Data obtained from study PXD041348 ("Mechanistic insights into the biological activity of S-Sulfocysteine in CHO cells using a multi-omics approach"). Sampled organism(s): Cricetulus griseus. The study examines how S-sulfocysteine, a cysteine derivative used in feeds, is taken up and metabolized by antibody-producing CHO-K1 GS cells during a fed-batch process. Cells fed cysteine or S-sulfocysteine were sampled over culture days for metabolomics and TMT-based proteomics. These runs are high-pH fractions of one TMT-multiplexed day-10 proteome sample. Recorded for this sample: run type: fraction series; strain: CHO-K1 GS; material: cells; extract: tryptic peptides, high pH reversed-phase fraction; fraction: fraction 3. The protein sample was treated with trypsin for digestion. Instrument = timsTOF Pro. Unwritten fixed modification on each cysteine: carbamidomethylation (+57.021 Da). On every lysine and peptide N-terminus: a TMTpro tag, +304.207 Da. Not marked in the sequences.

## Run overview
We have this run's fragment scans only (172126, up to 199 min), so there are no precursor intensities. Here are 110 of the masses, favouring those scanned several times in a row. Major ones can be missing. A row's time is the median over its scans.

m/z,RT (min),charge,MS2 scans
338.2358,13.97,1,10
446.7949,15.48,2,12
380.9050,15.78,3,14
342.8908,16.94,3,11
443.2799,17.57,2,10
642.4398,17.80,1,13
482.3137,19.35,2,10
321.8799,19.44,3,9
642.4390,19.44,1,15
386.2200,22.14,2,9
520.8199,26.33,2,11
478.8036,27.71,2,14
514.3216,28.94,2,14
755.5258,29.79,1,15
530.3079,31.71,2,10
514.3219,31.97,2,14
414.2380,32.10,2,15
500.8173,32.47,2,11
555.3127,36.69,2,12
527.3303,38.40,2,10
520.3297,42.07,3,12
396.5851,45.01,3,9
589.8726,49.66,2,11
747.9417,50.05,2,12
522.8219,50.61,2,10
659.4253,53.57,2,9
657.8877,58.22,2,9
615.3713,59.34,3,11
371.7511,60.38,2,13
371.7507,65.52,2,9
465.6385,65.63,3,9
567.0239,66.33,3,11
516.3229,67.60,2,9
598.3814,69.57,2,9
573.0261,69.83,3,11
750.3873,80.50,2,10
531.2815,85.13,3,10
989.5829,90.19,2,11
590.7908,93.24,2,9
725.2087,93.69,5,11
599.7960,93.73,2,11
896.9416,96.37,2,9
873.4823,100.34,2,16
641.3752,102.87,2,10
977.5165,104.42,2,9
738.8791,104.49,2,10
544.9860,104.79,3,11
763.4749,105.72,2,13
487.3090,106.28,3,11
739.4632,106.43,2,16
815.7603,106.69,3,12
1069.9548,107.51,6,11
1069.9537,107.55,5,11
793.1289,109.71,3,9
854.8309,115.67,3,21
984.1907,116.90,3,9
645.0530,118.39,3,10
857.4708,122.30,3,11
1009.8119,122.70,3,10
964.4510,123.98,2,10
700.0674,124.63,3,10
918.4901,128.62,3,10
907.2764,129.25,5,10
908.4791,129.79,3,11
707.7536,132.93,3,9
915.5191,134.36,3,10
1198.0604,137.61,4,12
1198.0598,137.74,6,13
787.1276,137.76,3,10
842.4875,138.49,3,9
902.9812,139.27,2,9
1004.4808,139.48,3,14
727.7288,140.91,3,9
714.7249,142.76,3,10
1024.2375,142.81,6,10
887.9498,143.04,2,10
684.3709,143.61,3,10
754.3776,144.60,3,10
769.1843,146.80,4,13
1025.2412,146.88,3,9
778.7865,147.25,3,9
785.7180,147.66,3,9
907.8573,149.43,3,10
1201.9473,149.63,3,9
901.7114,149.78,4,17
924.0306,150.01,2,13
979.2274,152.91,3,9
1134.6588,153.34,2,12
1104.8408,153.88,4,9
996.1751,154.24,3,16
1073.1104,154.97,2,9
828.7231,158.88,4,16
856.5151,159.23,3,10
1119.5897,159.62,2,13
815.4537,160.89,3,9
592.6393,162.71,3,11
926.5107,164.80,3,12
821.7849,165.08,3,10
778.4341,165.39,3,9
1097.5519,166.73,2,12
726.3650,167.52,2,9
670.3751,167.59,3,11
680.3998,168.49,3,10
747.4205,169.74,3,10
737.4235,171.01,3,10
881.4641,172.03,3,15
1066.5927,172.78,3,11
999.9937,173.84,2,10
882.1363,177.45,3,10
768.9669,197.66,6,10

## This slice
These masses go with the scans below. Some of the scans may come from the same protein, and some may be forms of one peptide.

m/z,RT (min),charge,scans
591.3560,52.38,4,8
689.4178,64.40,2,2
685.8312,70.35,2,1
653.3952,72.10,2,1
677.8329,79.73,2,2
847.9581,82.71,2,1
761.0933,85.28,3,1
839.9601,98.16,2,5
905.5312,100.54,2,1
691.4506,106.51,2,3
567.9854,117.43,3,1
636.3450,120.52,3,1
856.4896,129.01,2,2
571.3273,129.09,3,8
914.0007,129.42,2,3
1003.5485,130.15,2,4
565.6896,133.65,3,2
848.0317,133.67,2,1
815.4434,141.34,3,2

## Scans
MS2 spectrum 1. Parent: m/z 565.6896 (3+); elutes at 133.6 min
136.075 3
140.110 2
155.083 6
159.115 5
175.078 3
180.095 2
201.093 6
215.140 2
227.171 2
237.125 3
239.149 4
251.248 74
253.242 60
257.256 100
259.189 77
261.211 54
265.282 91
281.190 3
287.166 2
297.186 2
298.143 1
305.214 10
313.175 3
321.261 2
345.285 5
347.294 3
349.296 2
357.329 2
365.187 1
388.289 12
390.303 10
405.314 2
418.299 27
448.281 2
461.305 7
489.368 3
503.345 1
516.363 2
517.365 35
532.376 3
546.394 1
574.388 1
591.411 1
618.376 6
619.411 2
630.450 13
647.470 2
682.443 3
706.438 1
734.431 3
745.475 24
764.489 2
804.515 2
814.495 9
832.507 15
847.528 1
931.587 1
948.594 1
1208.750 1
Interpretation: IVLDSVKLEA - firm
Source protein: Tubulin-specific chaperone A (Tbca, A0A3L7I5Q3)
Fragment assignments: 305.214: whole tag, 390.303: a1+, 418.299: b1+, 489.368: a2+, 517.365: b2+, 630.450: b3+, 682.443: b7++, 745.475: b4+, 764.489: y4+, 804.515: a5+, 814.495: b5-H2O+, 832.507: b5+, 931.587: b6+

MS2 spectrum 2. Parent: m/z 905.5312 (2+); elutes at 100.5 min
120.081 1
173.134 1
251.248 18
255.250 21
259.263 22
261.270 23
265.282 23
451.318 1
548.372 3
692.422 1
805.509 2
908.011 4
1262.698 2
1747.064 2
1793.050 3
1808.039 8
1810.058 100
Interpretation: ASLSENVLGSPK - good
Source protein: CMP-sialic acid transporter (SLC35A1, O08520)
Fragment assignments: 451.318: y1+, 548.372: y2+, 692.422: y4+, 805.509: y5+, 1262.698: b10+, 1810.058: precursor+

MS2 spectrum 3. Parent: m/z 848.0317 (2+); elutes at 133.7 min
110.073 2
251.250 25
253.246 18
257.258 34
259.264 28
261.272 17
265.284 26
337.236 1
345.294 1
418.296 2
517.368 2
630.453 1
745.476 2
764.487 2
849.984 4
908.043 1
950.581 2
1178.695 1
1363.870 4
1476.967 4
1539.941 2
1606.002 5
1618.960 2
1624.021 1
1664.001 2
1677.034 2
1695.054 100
The same neutral mass as scan 1, at another charge and at about the same time. Shared peaks include scan 1's b1+, b2+, b3+, b4+ and y4+.
Interpretation: IVLDSVKLEA - good
Source protein: Tubulin-specific chaperone A (Tbca, A0A3L7I5Q3)
Fragment assignments: 418.296: b1+, 517.368: b2+, 630.453: b3+, 745.476: b4+, 764.487: y4+, 950.581: y6+, 1178.695: y8+, 1363.870: b7+, 1476.967: b8+, 1606.002: b9+, 1695.054: precursor+

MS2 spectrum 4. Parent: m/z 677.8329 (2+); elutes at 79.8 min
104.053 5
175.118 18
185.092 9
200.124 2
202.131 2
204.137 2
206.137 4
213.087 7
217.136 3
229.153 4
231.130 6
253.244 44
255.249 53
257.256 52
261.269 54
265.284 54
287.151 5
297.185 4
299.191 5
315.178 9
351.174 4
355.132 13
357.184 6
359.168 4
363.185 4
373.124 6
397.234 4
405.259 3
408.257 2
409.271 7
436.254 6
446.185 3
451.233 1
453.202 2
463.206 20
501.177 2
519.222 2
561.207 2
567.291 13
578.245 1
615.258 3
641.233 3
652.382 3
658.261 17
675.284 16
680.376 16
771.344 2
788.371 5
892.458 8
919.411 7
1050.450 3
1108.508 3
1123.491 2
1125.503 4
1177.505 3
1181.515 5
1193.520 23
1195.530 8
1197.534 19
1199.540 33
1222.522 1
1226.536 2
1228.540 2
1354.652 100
Interpretation: MMIPDCQR - firm
Source protein: Tubulin-specific chaperone A (Tbca, A0A3L7I5Q3)
Fragment assignments: 104.053: imm M, 175.118: y1+, 408.257: a1+, 436.254: b1+, 446.185: y3-NH3+, 463.206: y3+, 561.207: y4-NH3+, 567.291: b2+, 652.382: a3+, 658.261: y5-NH3+, 675.284: y5+, 680.376: b3+, 771.344: y6-NH3+, 788.371: y6+, 892.458: b5+, 919.411: y7+, 1354.652: precursor+

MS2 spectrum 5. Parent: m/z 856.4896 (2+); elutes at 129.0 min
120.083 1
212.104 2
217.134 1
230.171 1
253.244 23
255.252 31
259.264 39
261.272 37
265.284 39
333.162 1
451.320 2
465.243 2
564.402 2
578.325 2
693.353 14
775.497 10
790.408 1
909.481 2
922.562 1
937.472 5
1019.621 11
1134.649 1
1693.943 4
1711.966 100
Interpretation: CLDPFPNLK - firm
Source protein: Glutathione S-transferase Mu 4 (H671_1g2857, A0A061IJC4)
Fragment assignments: 120.083: imm F, 451.320: y1+, 465.243: b1+, 564.402: y2+, 578.325: b2+, 693.353: b3+, 775.497: y4+, 790.408: b4+, 909.481: a5+, 922.562: y5+, 937.472: b5+, 1019.621: y6+, 1134.649: y7+, 1711.966: precursor+

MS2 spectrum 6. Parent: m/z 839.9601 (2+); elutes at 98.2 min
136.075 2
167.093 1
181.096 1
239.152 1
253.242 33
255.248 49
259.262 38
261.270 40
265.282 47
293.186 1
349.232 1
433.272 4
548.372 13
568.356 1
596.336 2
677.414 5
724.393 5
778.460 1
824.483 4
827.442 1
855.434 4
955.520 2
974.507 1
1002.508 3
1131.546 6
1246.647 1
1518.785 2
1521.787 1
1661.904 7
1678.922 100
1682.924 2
Interpretation: QYQMFEPK - good
Source protein: Glutathione S-transferase Mu 4 (H671_1g2857, A0A061IJC4)
Fragment assignments: 136.075: imm Y, 433.272: b1+, 548.372: y2+, 596.336: b2+, 677.414: y3+, 724.393: b3+, 824.483: y4+, 827.442: a4+, 855.434: b4+, 955.520: y5+, 974.507: a5+, 1002.508: b5+, 1131.546: b6+, 1246.647: y7+

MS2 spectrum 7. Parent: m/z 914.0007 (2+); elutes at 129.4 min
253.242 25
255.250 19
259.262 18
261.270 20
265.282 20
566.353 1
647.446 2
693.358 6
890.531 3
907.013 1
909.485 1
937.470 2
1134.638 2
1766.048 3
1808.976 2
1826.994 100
Relative to scan 5, the neutral mass is about 115.02 Da heavier. The peaks in common include that scan's b3+ and b5+. Shifted by that mass: scan 5's y1+ to 566.353 (y2+ here), y4+ to 890.531 (y5+ here), y6+ to 1134.638 (y7+ here).
Interpretation: CLDPFPNLKD - fair
Source protein: Glutathione S-transferase Mu 4 (H671_1g2857, A0A061IJC4), if the peptide is right
Fragment assignments: 566.353: y2+, 693.358: b3+, 890.531: y5+, 909.485: a5+, 937.470: b5+, 1134.638: y7+, 1826.994: precursor+

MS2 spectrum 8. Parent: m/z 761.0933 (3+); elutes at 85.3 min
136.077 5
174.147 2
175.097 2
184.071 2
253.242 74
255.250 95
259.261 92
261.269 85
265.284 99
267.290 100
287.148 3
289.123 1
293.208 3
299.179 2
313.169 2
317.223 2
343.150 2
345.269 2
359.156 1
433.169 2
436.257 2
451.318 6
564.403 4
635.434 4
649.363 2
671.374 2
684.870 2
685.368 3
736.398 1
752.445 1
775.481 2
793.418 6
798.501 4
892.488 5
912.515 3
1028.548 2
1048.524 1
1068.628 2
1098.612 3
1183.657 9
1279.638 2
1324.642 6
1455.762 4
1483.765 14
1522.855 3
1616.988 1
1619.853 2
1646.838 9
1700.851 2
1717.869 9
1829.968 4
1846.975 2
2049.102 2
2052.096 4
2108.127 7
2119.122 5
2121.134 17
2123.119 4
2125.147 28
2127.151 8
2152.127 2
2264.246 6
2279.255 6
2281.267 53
Interpretation: MKAEDGENYAIK - good
Source protein: Tubulin-specific chaperone A (Tbca, A0A3L7I5Q3)
Fragment assignments: 136.077: imm Y, 436.257: b1+, 451.318: y1+, 564.403: y2+, 635.434: y3+, 685.368: b7++, 798.501: y4+, 1068.628: b4+, 1098.612: y7+, 1183.657: b5+, 1455.762: a8+, 1483.765: b8+, 1646.838: b9+, 1700.851: b10-NH3+, 1717.869: b10+, 2281.267: precursor+

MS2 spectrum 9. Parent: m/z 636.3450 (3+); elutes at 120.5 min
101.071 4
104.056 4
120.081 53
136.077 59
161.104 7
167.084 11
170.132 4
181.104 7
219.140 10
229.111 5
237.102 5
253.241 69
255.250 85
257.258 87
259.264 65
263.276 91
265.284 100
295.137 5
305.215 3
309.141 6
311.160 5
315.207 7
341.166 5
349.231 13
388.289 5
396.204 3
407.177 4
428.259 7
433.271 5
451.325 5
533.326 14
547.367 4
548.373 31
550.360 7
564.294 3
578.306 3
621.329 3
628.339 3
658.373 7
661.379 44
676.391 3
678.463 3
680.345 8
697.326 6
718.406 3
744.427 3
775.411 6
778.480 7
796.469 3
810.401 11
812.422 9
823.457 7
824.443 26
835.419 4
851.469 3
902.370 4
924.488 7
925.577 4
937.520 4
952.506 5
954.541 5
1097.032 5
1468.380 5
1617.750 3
Against scan 6, the neutral mass is about 228.11 Da heavier. The peaks in common include that scan's y2+. Shifted by that mass: scan 6's b1+ to 661.379 (b3+ here), b2+ to 824.443 (b4+ here), b3+ to 952.506 (b5+ here).
Interpretation: LDQYQMFEPK - firm
Source protein: Glutathione S-transferase Mu 4 (H671_1g2857, A0A061IJC4)
Fragment assignments: 101.071: imm Q, 120.081: imm F, 136.077: imm Y, 305.215: whole tag, 407.177: int. QMF, 451.325: y1+, 533.326: b2+, 548.373: y2+, 661.379: b3+, 824.443: b4+, 937.520: y5-H2O+, 952.506: b5+

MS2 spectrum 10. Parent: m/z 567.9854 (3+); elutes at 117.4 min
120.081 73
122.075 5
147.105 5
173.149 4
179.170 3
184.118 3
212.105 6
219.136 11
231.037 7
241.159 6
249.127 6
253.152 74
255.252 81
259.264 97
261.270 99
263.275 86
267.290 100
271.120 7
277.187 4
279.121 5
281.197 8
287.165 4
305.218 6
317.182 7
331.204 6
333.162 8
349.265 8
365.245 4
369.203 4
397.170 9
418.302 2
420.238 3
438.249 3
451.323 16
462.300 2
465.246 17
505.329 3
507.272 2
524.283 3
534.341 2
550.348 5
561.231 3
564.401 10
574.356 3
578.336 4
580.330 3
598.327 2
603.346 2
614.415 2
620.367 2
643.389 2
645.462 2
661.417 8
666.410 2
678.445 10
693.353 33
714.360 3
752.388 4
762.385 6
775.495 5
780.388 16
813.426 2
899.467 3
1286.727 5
Interpretation: CLDSFPNLK - firm
Source protein: Glutathione S-transferase Mu 4 (H671_1g2857, A0A061IJC4)
Fragment assignments: 120.081: imm F, 451.323: y1+, 465.246: b1+, 564.401: y2+, 578.336: b2+, 661.417: y3-NH3+, 678.445: y3+, 693.353: b3+, 752.388: a4+, 762.385: b4-H2O+, 775.495: y4+, 780.388: b4+

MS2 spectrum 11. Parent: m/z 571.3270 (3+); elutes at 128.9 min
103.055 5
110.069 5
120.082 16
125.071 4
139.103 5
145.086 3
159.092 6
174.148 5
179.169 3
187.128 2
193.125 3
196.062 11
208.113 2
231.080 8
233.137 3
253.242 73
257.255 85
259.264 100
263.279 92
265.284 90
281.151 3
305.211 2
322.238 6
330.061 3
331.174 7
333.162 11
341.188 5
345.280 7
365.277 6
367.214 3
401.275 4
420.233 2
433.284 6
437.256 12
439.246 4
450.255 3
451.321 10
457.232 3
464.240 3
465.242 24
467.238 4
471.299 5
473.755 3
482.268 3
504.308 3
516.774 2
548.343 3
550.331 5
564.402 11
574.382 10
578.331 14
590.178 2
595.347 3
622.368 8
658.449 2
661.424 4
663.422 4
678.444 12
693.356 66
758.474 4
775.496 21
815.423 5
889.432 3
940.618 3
The same neutral mass as scan 5, in a different charge state and at about the same time. Recurring here: scan 5's b1+, b2+, b3+, y1+, y2+ and y4+.
Interpretation: CLDPFPNLK - firm
Source protein: Glutathione S-transferase Mu 4 (H671_1g2857, A0A061IJC4)
Fragment assignments: 120.082: imm F, 305.211: whole tag, 437.256: a1+, 451.321: y1+, 465.242: b1+, 550.331: a2+, 564.402: y2+, 578.331: b2+, 661.424: y3-NH3+, 678.444: y3+, 693.356: b3+, 758.474: y4-NH3+, 775.496: y4+

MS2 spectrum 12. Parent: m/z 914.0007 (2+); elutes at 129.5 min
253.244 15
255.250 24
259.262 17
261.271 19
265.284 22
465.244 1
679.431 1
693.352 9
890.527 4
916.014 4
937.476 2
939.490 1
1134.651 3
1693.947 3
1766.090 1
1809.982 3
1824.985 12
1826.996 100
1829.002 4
Relative to scan 5, the neutral mass is about 115.02 Da heavier. Shared peaks include that scan's b1+, b3+ and b5+. Shifted by that mass: scan 5's y2+ to 679.431 (y3+ here), y4+ to 890.527 (y5+ here), y6+ to 1134.651 (y7+ here).
Interpretation: CLDPFPNLKD - good
Source protein: Glutathione S-transferase Mu 4 (H671_1g2857, A0A061IJC4)
Fragment assignments: 465.244: b1+, 679.431: y3+, 693.352: b3+, 890.527: y5+, 937.476: b5+, 1134.651: y7+, 1693.947: b9+, 1826.996: precursor+

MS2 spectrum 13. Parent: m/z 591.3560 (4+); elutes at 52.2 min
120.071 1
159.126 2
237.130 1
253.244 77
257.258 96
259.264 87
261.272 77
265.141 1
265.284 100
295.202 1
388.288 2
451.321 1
Interpretation: no peptide assigned

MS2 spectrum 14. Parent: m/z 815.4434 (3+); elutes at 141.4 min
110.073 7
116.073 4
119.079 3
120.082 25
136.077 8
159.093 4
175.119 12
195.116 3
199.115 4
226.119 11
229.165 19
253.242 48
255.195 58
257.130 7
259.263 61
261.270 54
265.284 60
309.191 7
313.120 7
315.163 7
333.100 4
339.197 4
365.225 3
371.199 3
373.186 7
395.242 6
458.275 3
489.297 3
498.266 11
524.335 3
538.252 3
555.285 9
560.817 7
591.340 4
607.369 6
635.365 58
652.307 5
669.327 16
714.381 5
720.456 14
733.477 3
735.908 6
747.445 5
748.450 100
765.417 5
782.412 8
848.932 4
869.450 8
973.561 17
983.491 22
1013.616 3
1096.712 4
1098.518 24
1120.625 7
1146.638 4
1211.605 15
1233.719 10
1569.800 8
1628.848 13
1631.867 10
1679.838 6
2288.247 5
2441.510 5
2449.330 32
Interpretation: TTQIPQFILDNSLNGPPER - firm
Source protein: Putative ATP-dependent RNA helicase DHX57 (Dhx57, A0A9J7H3Y2)
Fragment assignments: 120.082: imm F, 175.119: y1+, 226.119: int. PQ, 315.163: int. NSL, 373.186: int. PQF, 489.297: b2-H2O+, 498.266: y4+, 538.252: y5-NH3+, 555.285: y5+, 607.369: a3+, 635.365: b3+, 652.307: y6-NH3+, 669.327: y6+, 714.381: int. PQFILD, 720.456: a4+, 748.450: b4+, 782.412: y7+, 848.932: y15++, 869.450: y8+, 973.561: b6+, 983.491: y9+, 1098.518: y10+, 1120.625: b7+, 1211.605: y11+, 1233.719: b8+, 1679.838: y15-NH3+

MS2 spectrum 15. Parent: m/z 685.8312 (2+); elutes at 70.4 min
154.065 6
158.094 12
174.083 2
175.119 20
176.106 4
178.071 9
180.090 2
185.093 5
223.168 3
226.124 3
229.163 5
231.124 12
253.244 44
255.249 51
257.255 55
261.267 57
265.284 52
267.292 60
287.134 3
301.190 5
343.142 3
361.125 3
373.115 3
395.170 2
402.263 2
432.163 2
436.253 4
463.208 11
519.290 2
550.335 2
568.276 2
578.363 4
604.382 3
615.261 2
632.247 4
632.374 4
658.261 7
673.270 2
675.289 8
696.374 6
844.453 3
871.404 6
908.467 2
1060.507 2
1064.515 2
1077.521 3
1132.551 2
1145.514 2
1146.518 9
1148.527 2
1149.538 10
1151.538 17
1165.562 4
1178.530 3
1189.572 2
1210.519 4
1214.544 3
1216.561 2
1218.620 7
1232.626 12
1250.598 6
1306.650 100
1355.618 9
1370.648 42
Against scan 4, the neutral mass is about 16.00 Da heavier. The peaks in common include that scan's b1+, y1+, y3+ and y5+. Shifted by that mass: that scan's b3+ to 696.374.
Interpretation: MM[Oxidation]IPDCQR - good; M[Oxidation]MIPDCQR - speculative
The site of the modification is ambiguous.
Source protein: Tubulin-specific chaperone A (Tbca, A0A3L7I5Q3)
Fragment assignments, taking the likeliest candidate: 158.094: y1-NH3+, 175.119: y1+, 436.253: b1+, 463.208: y3+, 519.290: b2-CH4SO+, 632.374: b3-CH4SO+, 658.261: y5-NH3+, 675.289: y5+, 696.374: b3+, 844.453: b5-CH4SO+, 871.404: y7-CH4SO+, 1132.551: b7-CH4SO+, 1178.530: b7-H2O+, 1370.648: precursor+

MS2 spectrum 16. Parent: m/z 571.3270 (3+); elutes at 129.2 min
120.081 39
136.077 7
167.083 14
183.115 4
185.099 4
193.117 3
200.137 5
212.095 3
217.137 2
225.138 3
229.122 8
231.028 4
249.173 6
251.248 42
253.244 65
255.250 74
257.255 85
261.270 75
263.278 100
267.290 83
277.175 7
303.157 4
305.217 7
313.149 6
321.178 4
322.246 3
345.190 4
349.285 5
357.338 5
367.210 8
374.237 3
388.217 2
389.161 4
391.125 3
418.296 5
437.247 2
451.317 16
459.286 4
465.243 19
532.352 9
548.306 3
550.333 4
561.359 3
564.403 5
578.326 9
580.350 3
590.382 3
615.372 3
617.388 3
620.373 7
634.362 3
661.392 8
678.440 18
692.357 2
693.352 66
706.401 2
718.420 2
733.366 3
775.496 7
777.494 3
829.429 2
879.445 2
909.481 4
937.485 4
Same precursor as scan 11 and at about the same time. Shared peaks include that scan's b1+, b2+, b3+, y1+, y2+, y3+ and y4+.
Interpretation: CLDPFPNLK - firm
Source protein: Glutathione S-transferase Mu 4 (H671_1g2857, A0A061IJC4)
Fragment assignments: 120.081: imm F, 437.247: a1+, 451.317: y1+, 465.243: b1+, 550.333: a2+, 564.403: y2+, 578.326: b2+, 678.440: y3+, 693.352: b3+, 775.496: y4+

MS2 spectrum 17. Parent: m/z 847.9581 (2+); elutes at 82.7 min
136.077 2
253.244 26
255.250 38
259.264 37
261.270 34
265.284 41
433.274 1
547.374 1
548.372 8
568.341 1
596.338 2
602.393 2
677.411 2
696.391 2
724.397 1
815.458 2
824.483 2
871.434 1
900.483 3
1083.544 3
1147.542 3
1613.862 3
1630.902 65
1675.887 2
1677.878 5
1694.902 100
Compared with scan 6, the neutral mass is about 16.00 Da heavier. The peaks in common include that scan's b1+, b2+, b3+, y2+, y3+ and y4+. Moved by the same mass: scan 6's b4+ to 871.434, b6+ to 1147.542.
Interpretation: QYQM[Oxidation]FEPK - good
Source protein: Glutathione S-transferase Mu 4 (H671_1g2857, A0A061IJC4)
Fragment assignments: 136.077: imm Y, 433.274: b1+, 548.372: y2+, 568.341: a2+, 596.338: b2+, 677.411: y3+, 724.397: b3+, 824.483: y4+, 871.434: b4+, 1083.544: b6-CH4SO+, 1147.542: b6+, 1694.902: precursor+

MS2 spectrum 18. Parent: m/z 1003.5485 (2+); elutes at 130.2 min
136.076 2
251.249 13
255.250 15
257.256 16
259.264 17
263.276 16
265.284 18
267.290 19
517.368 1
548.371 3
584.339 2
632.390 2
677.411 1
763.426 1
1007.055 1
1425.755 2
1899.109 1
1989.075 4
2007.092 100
Interpretation: VLDQYQMFEPK - fair
Source protein: Glutathione S-transferase Mu 4 (H671_1g2857, A0A061IJC4), if the peptide is right
Fragment assignments: 136.076: imm Y, 517.368: b2+, 548.371: y2+, 632.390: b3+, 677.411: y3+

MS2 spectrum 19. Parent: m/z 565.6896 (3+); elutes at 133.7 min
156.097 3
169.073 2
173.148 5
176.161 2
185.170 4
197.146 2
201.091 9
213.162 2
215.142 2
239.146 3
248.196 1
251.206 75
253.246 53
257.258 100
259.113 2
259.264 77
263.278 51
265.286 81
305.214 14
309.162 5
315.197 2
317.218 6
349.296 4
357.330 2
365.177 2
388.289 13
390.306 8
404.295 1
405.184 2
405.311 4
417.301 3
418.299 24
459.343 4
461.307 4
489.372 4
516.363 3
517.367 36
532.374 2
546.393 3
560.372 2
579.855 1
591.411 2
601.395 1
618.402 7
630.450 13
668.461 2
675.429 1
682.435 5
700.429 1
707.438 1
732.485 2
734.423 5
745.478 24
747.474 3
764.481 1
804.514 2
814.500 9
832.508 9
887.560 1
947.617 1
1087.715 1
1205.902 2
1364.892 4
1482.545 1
The same precursor as scan 1 and at about the same time. Recurring here: that scan's b1+, b2+, b3+, b4+, b5+, b7++ and y4+.
Interpretation: IVLDSVKLEA - firm
Source protein: Tubulin-specific chaperone A (Tbca, A0A3L7I5Q3)
Fragment assignments: 305.214: whole tag, 390.306: a1+, 418.299: b1+, 489.372: a2+, 517.367: b2+, 630.450: b3+, 682.435: b7++, 745.478: b4+, 764.481: y4+, 804.514: a5+, 814.500: b5-H2O+, 832.508: b5+

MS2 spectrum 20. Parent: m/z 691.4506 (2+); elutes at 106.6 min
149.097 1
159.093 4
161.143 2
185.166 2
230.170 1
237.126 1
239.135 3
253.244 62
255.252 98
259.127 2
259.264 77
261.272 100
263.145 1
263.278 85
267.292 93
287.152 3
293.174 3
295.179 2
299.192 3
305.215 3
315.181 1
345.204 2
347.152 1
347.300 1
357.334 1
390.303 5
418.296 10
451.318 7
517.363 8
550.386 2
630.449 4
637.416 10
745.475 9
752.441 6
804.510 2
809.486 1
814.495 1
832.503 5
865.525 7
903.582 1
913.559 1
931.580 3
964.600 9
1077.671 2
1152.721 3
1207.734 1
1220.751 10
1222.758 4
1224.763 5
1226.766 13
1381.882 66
Against scan 1, the neutral mass is about 313.16 Da lighter. Recurring here: scan 1's b1+, b2+, b3+, b4+, b5+ and b6+. Shifted by that mass: scan 1's y4+ to 451.318 (y1+ here).
Interpretation: IVLDSVK - good
Source protein: Tubulin-specific chaperone A (Tbca, A0A3L7I5Q3)
Fragment assignments: 305.215: whole tag, 390.303: a1+, 418.296: b1+, 451.318: y1+, 517.363: b2+, 550.386: y2+, 630.449: b3+, 637.416: y3+, 745.475: b4+, 752.441: y4+, 804.510: a5+, 814.495: b5-H2O+, 832.503: b5+, 865.525: y5+, 903.582: a6+, 913.559: b6-H2O+, 931.580: b6+, 964.600: y6+, 1381.882: precursor+

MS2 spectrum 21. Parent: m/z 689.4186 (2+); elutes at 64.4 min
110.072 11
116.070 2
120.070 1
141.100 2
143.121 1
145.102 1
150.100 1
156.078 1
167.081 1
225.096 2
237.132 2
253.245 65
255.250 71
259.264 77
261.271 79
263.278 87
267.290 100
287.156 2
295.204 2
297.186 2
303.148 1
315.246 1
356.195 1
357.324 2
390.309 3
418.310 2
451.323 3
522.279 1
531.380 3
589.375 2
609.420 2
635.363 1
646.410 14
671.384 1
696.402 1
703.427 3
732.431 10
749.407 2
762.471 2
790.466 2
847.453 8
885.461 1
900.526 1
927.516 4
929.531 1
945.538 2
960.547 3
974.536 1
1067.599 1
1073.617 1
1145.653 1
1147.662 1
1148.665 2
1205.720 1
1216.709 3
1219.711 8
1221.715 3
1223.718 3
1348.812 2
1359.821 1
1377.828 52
Interpretation: LIDGSHK - good
Source protein: Glutathione S-transferase Mu 4 (H671_1g2857, A0A061IJC4)
Fragment assignments: 110.072: imm H, 390.309: a1+, 451.323: y1+, 531.380: b2+, 646.410: b3+, 703.427: b4+, 732.431: y4+, 762.471: a5+, 790.466: b5+, 847.453: y5+, 927.516: b6+, 960.547: y6+, 1377.828: precursor+

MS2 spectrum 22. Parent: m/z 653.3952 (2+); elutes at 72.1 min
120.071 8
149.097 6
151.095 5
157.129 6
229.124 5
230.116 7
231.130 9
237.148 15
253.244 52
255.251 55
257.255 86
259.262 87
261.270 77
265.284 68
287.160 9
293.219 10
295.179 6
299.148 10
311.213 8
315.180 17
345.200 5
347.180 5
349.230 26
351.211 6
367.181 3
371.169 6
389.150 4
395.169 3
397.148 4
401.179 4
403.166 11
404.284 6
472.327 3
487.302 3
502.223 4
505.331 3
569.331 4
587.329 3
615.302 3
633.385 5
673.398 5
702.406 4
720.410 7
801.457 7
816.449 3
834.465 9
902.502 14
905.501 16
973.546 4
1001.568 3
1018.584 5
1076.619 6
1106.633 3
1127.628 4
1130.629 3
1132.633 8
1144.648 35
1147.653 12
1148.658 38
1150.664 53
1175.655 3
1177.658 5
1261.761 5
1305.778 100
Interpretation: VTQSNAILR - good
Source protein: Glutathione S-transferase Mu 4 (H671_1g2857, A0A061IJC4)
Fragment assignments: 404.284: b1+, 472.327: y4+, 505.331: b2+, 633.385: b3+, 673.398: y6+, 702.406: b4-H2O+, 720.410: b4+, 801.457: y7+, 816.449: b5-H2O+, 834.465: b5+, 902.502: y8+, 905.501: b6+, 1001.568: b7-NH3+, 1018.584: b7+, 1305.778: precursor+

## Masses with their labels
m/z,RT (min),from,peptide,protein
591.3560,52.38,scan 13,unlabelled,-
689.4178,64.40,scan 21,LIDGSHK,Glutathione S-transferase Mu 4 (A0A061IJC4)
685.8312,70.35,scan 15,MM[Oxidation]IPDCQR (site uncertain),Tbca
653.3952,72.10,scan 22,VTQSNAILR,Glutathione S-transferase Mu 4 (A0A061IJC4)
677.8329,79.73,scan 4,MMIPDCQR,Tbca
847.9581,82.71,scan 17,QYQM[Oxidation]FEPK,Glutathione S-transferase Mu 4 (A0A061IJC4)
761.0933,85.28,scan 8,MKAEDGENYAIK,Tbca
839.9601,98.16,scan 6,QYQMFEPK,Glutathione S-transferase Mu 4 (A0A061IJC4)
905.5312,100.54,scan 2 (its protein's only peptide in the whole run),ASLSENVLGSPK,SLC35A1 (rests on one peptide)
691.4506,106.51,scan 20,IVLDSVK,Tbca
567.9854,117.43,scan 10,CLDSFPNLK,Glutathione S-transferase Mu 4 (A0A061IJC4)
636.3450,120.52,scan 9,LDQYQMFEPK,Glutathione S-transferase Mu 4 (A0A061IJC4)
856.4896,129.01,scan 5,CLDPFPNLK,Glutathione S-transferase Mu 4 (A0A061IJC4)
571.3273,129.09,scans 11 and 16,CLDPFPNLK,Glutathione S-transferase Mu 4 (A0A061IJC4)
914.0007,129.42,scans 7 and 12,CLDPFPNLKD,Glutathione S-transferase Mu 4 (A0A061IJC4)
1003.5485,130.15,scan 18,VLDQYQMFEPK (uncertain),"Glutathione S-transferase Mu 4 (A0A061IJC4), if the peptide is right"
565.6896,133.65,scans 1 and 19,IVLDSVKLEA,Tbca
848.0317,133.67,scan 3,IVLDSVKLEA,Tbca
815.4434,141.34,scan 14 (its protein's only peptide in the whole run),TTQIPQFILDNSLNGPPER,Dhx57 (rests on one peptide)

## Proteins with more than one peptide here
- Scans 1, 3, 4, 8, 15, 19 and 20: 4 peptides of Tubulin-specific chaperone A (Tbca, A0A3L7I5Q3). These scans cover residues 40-51, 62-69 and 99-108 of its 108 residues.
- Scans 5, 6, 9, 10, 11, 12, 16, 17, 21 and 22: 7 peptides of Glutathione S-transferase Mu 4 (H671_1g2857, A0A061IJC4). These scans cover residues 422-441, 543-551 and 609-624 of its 764 residues. Scans 7 and 18 may belong here too.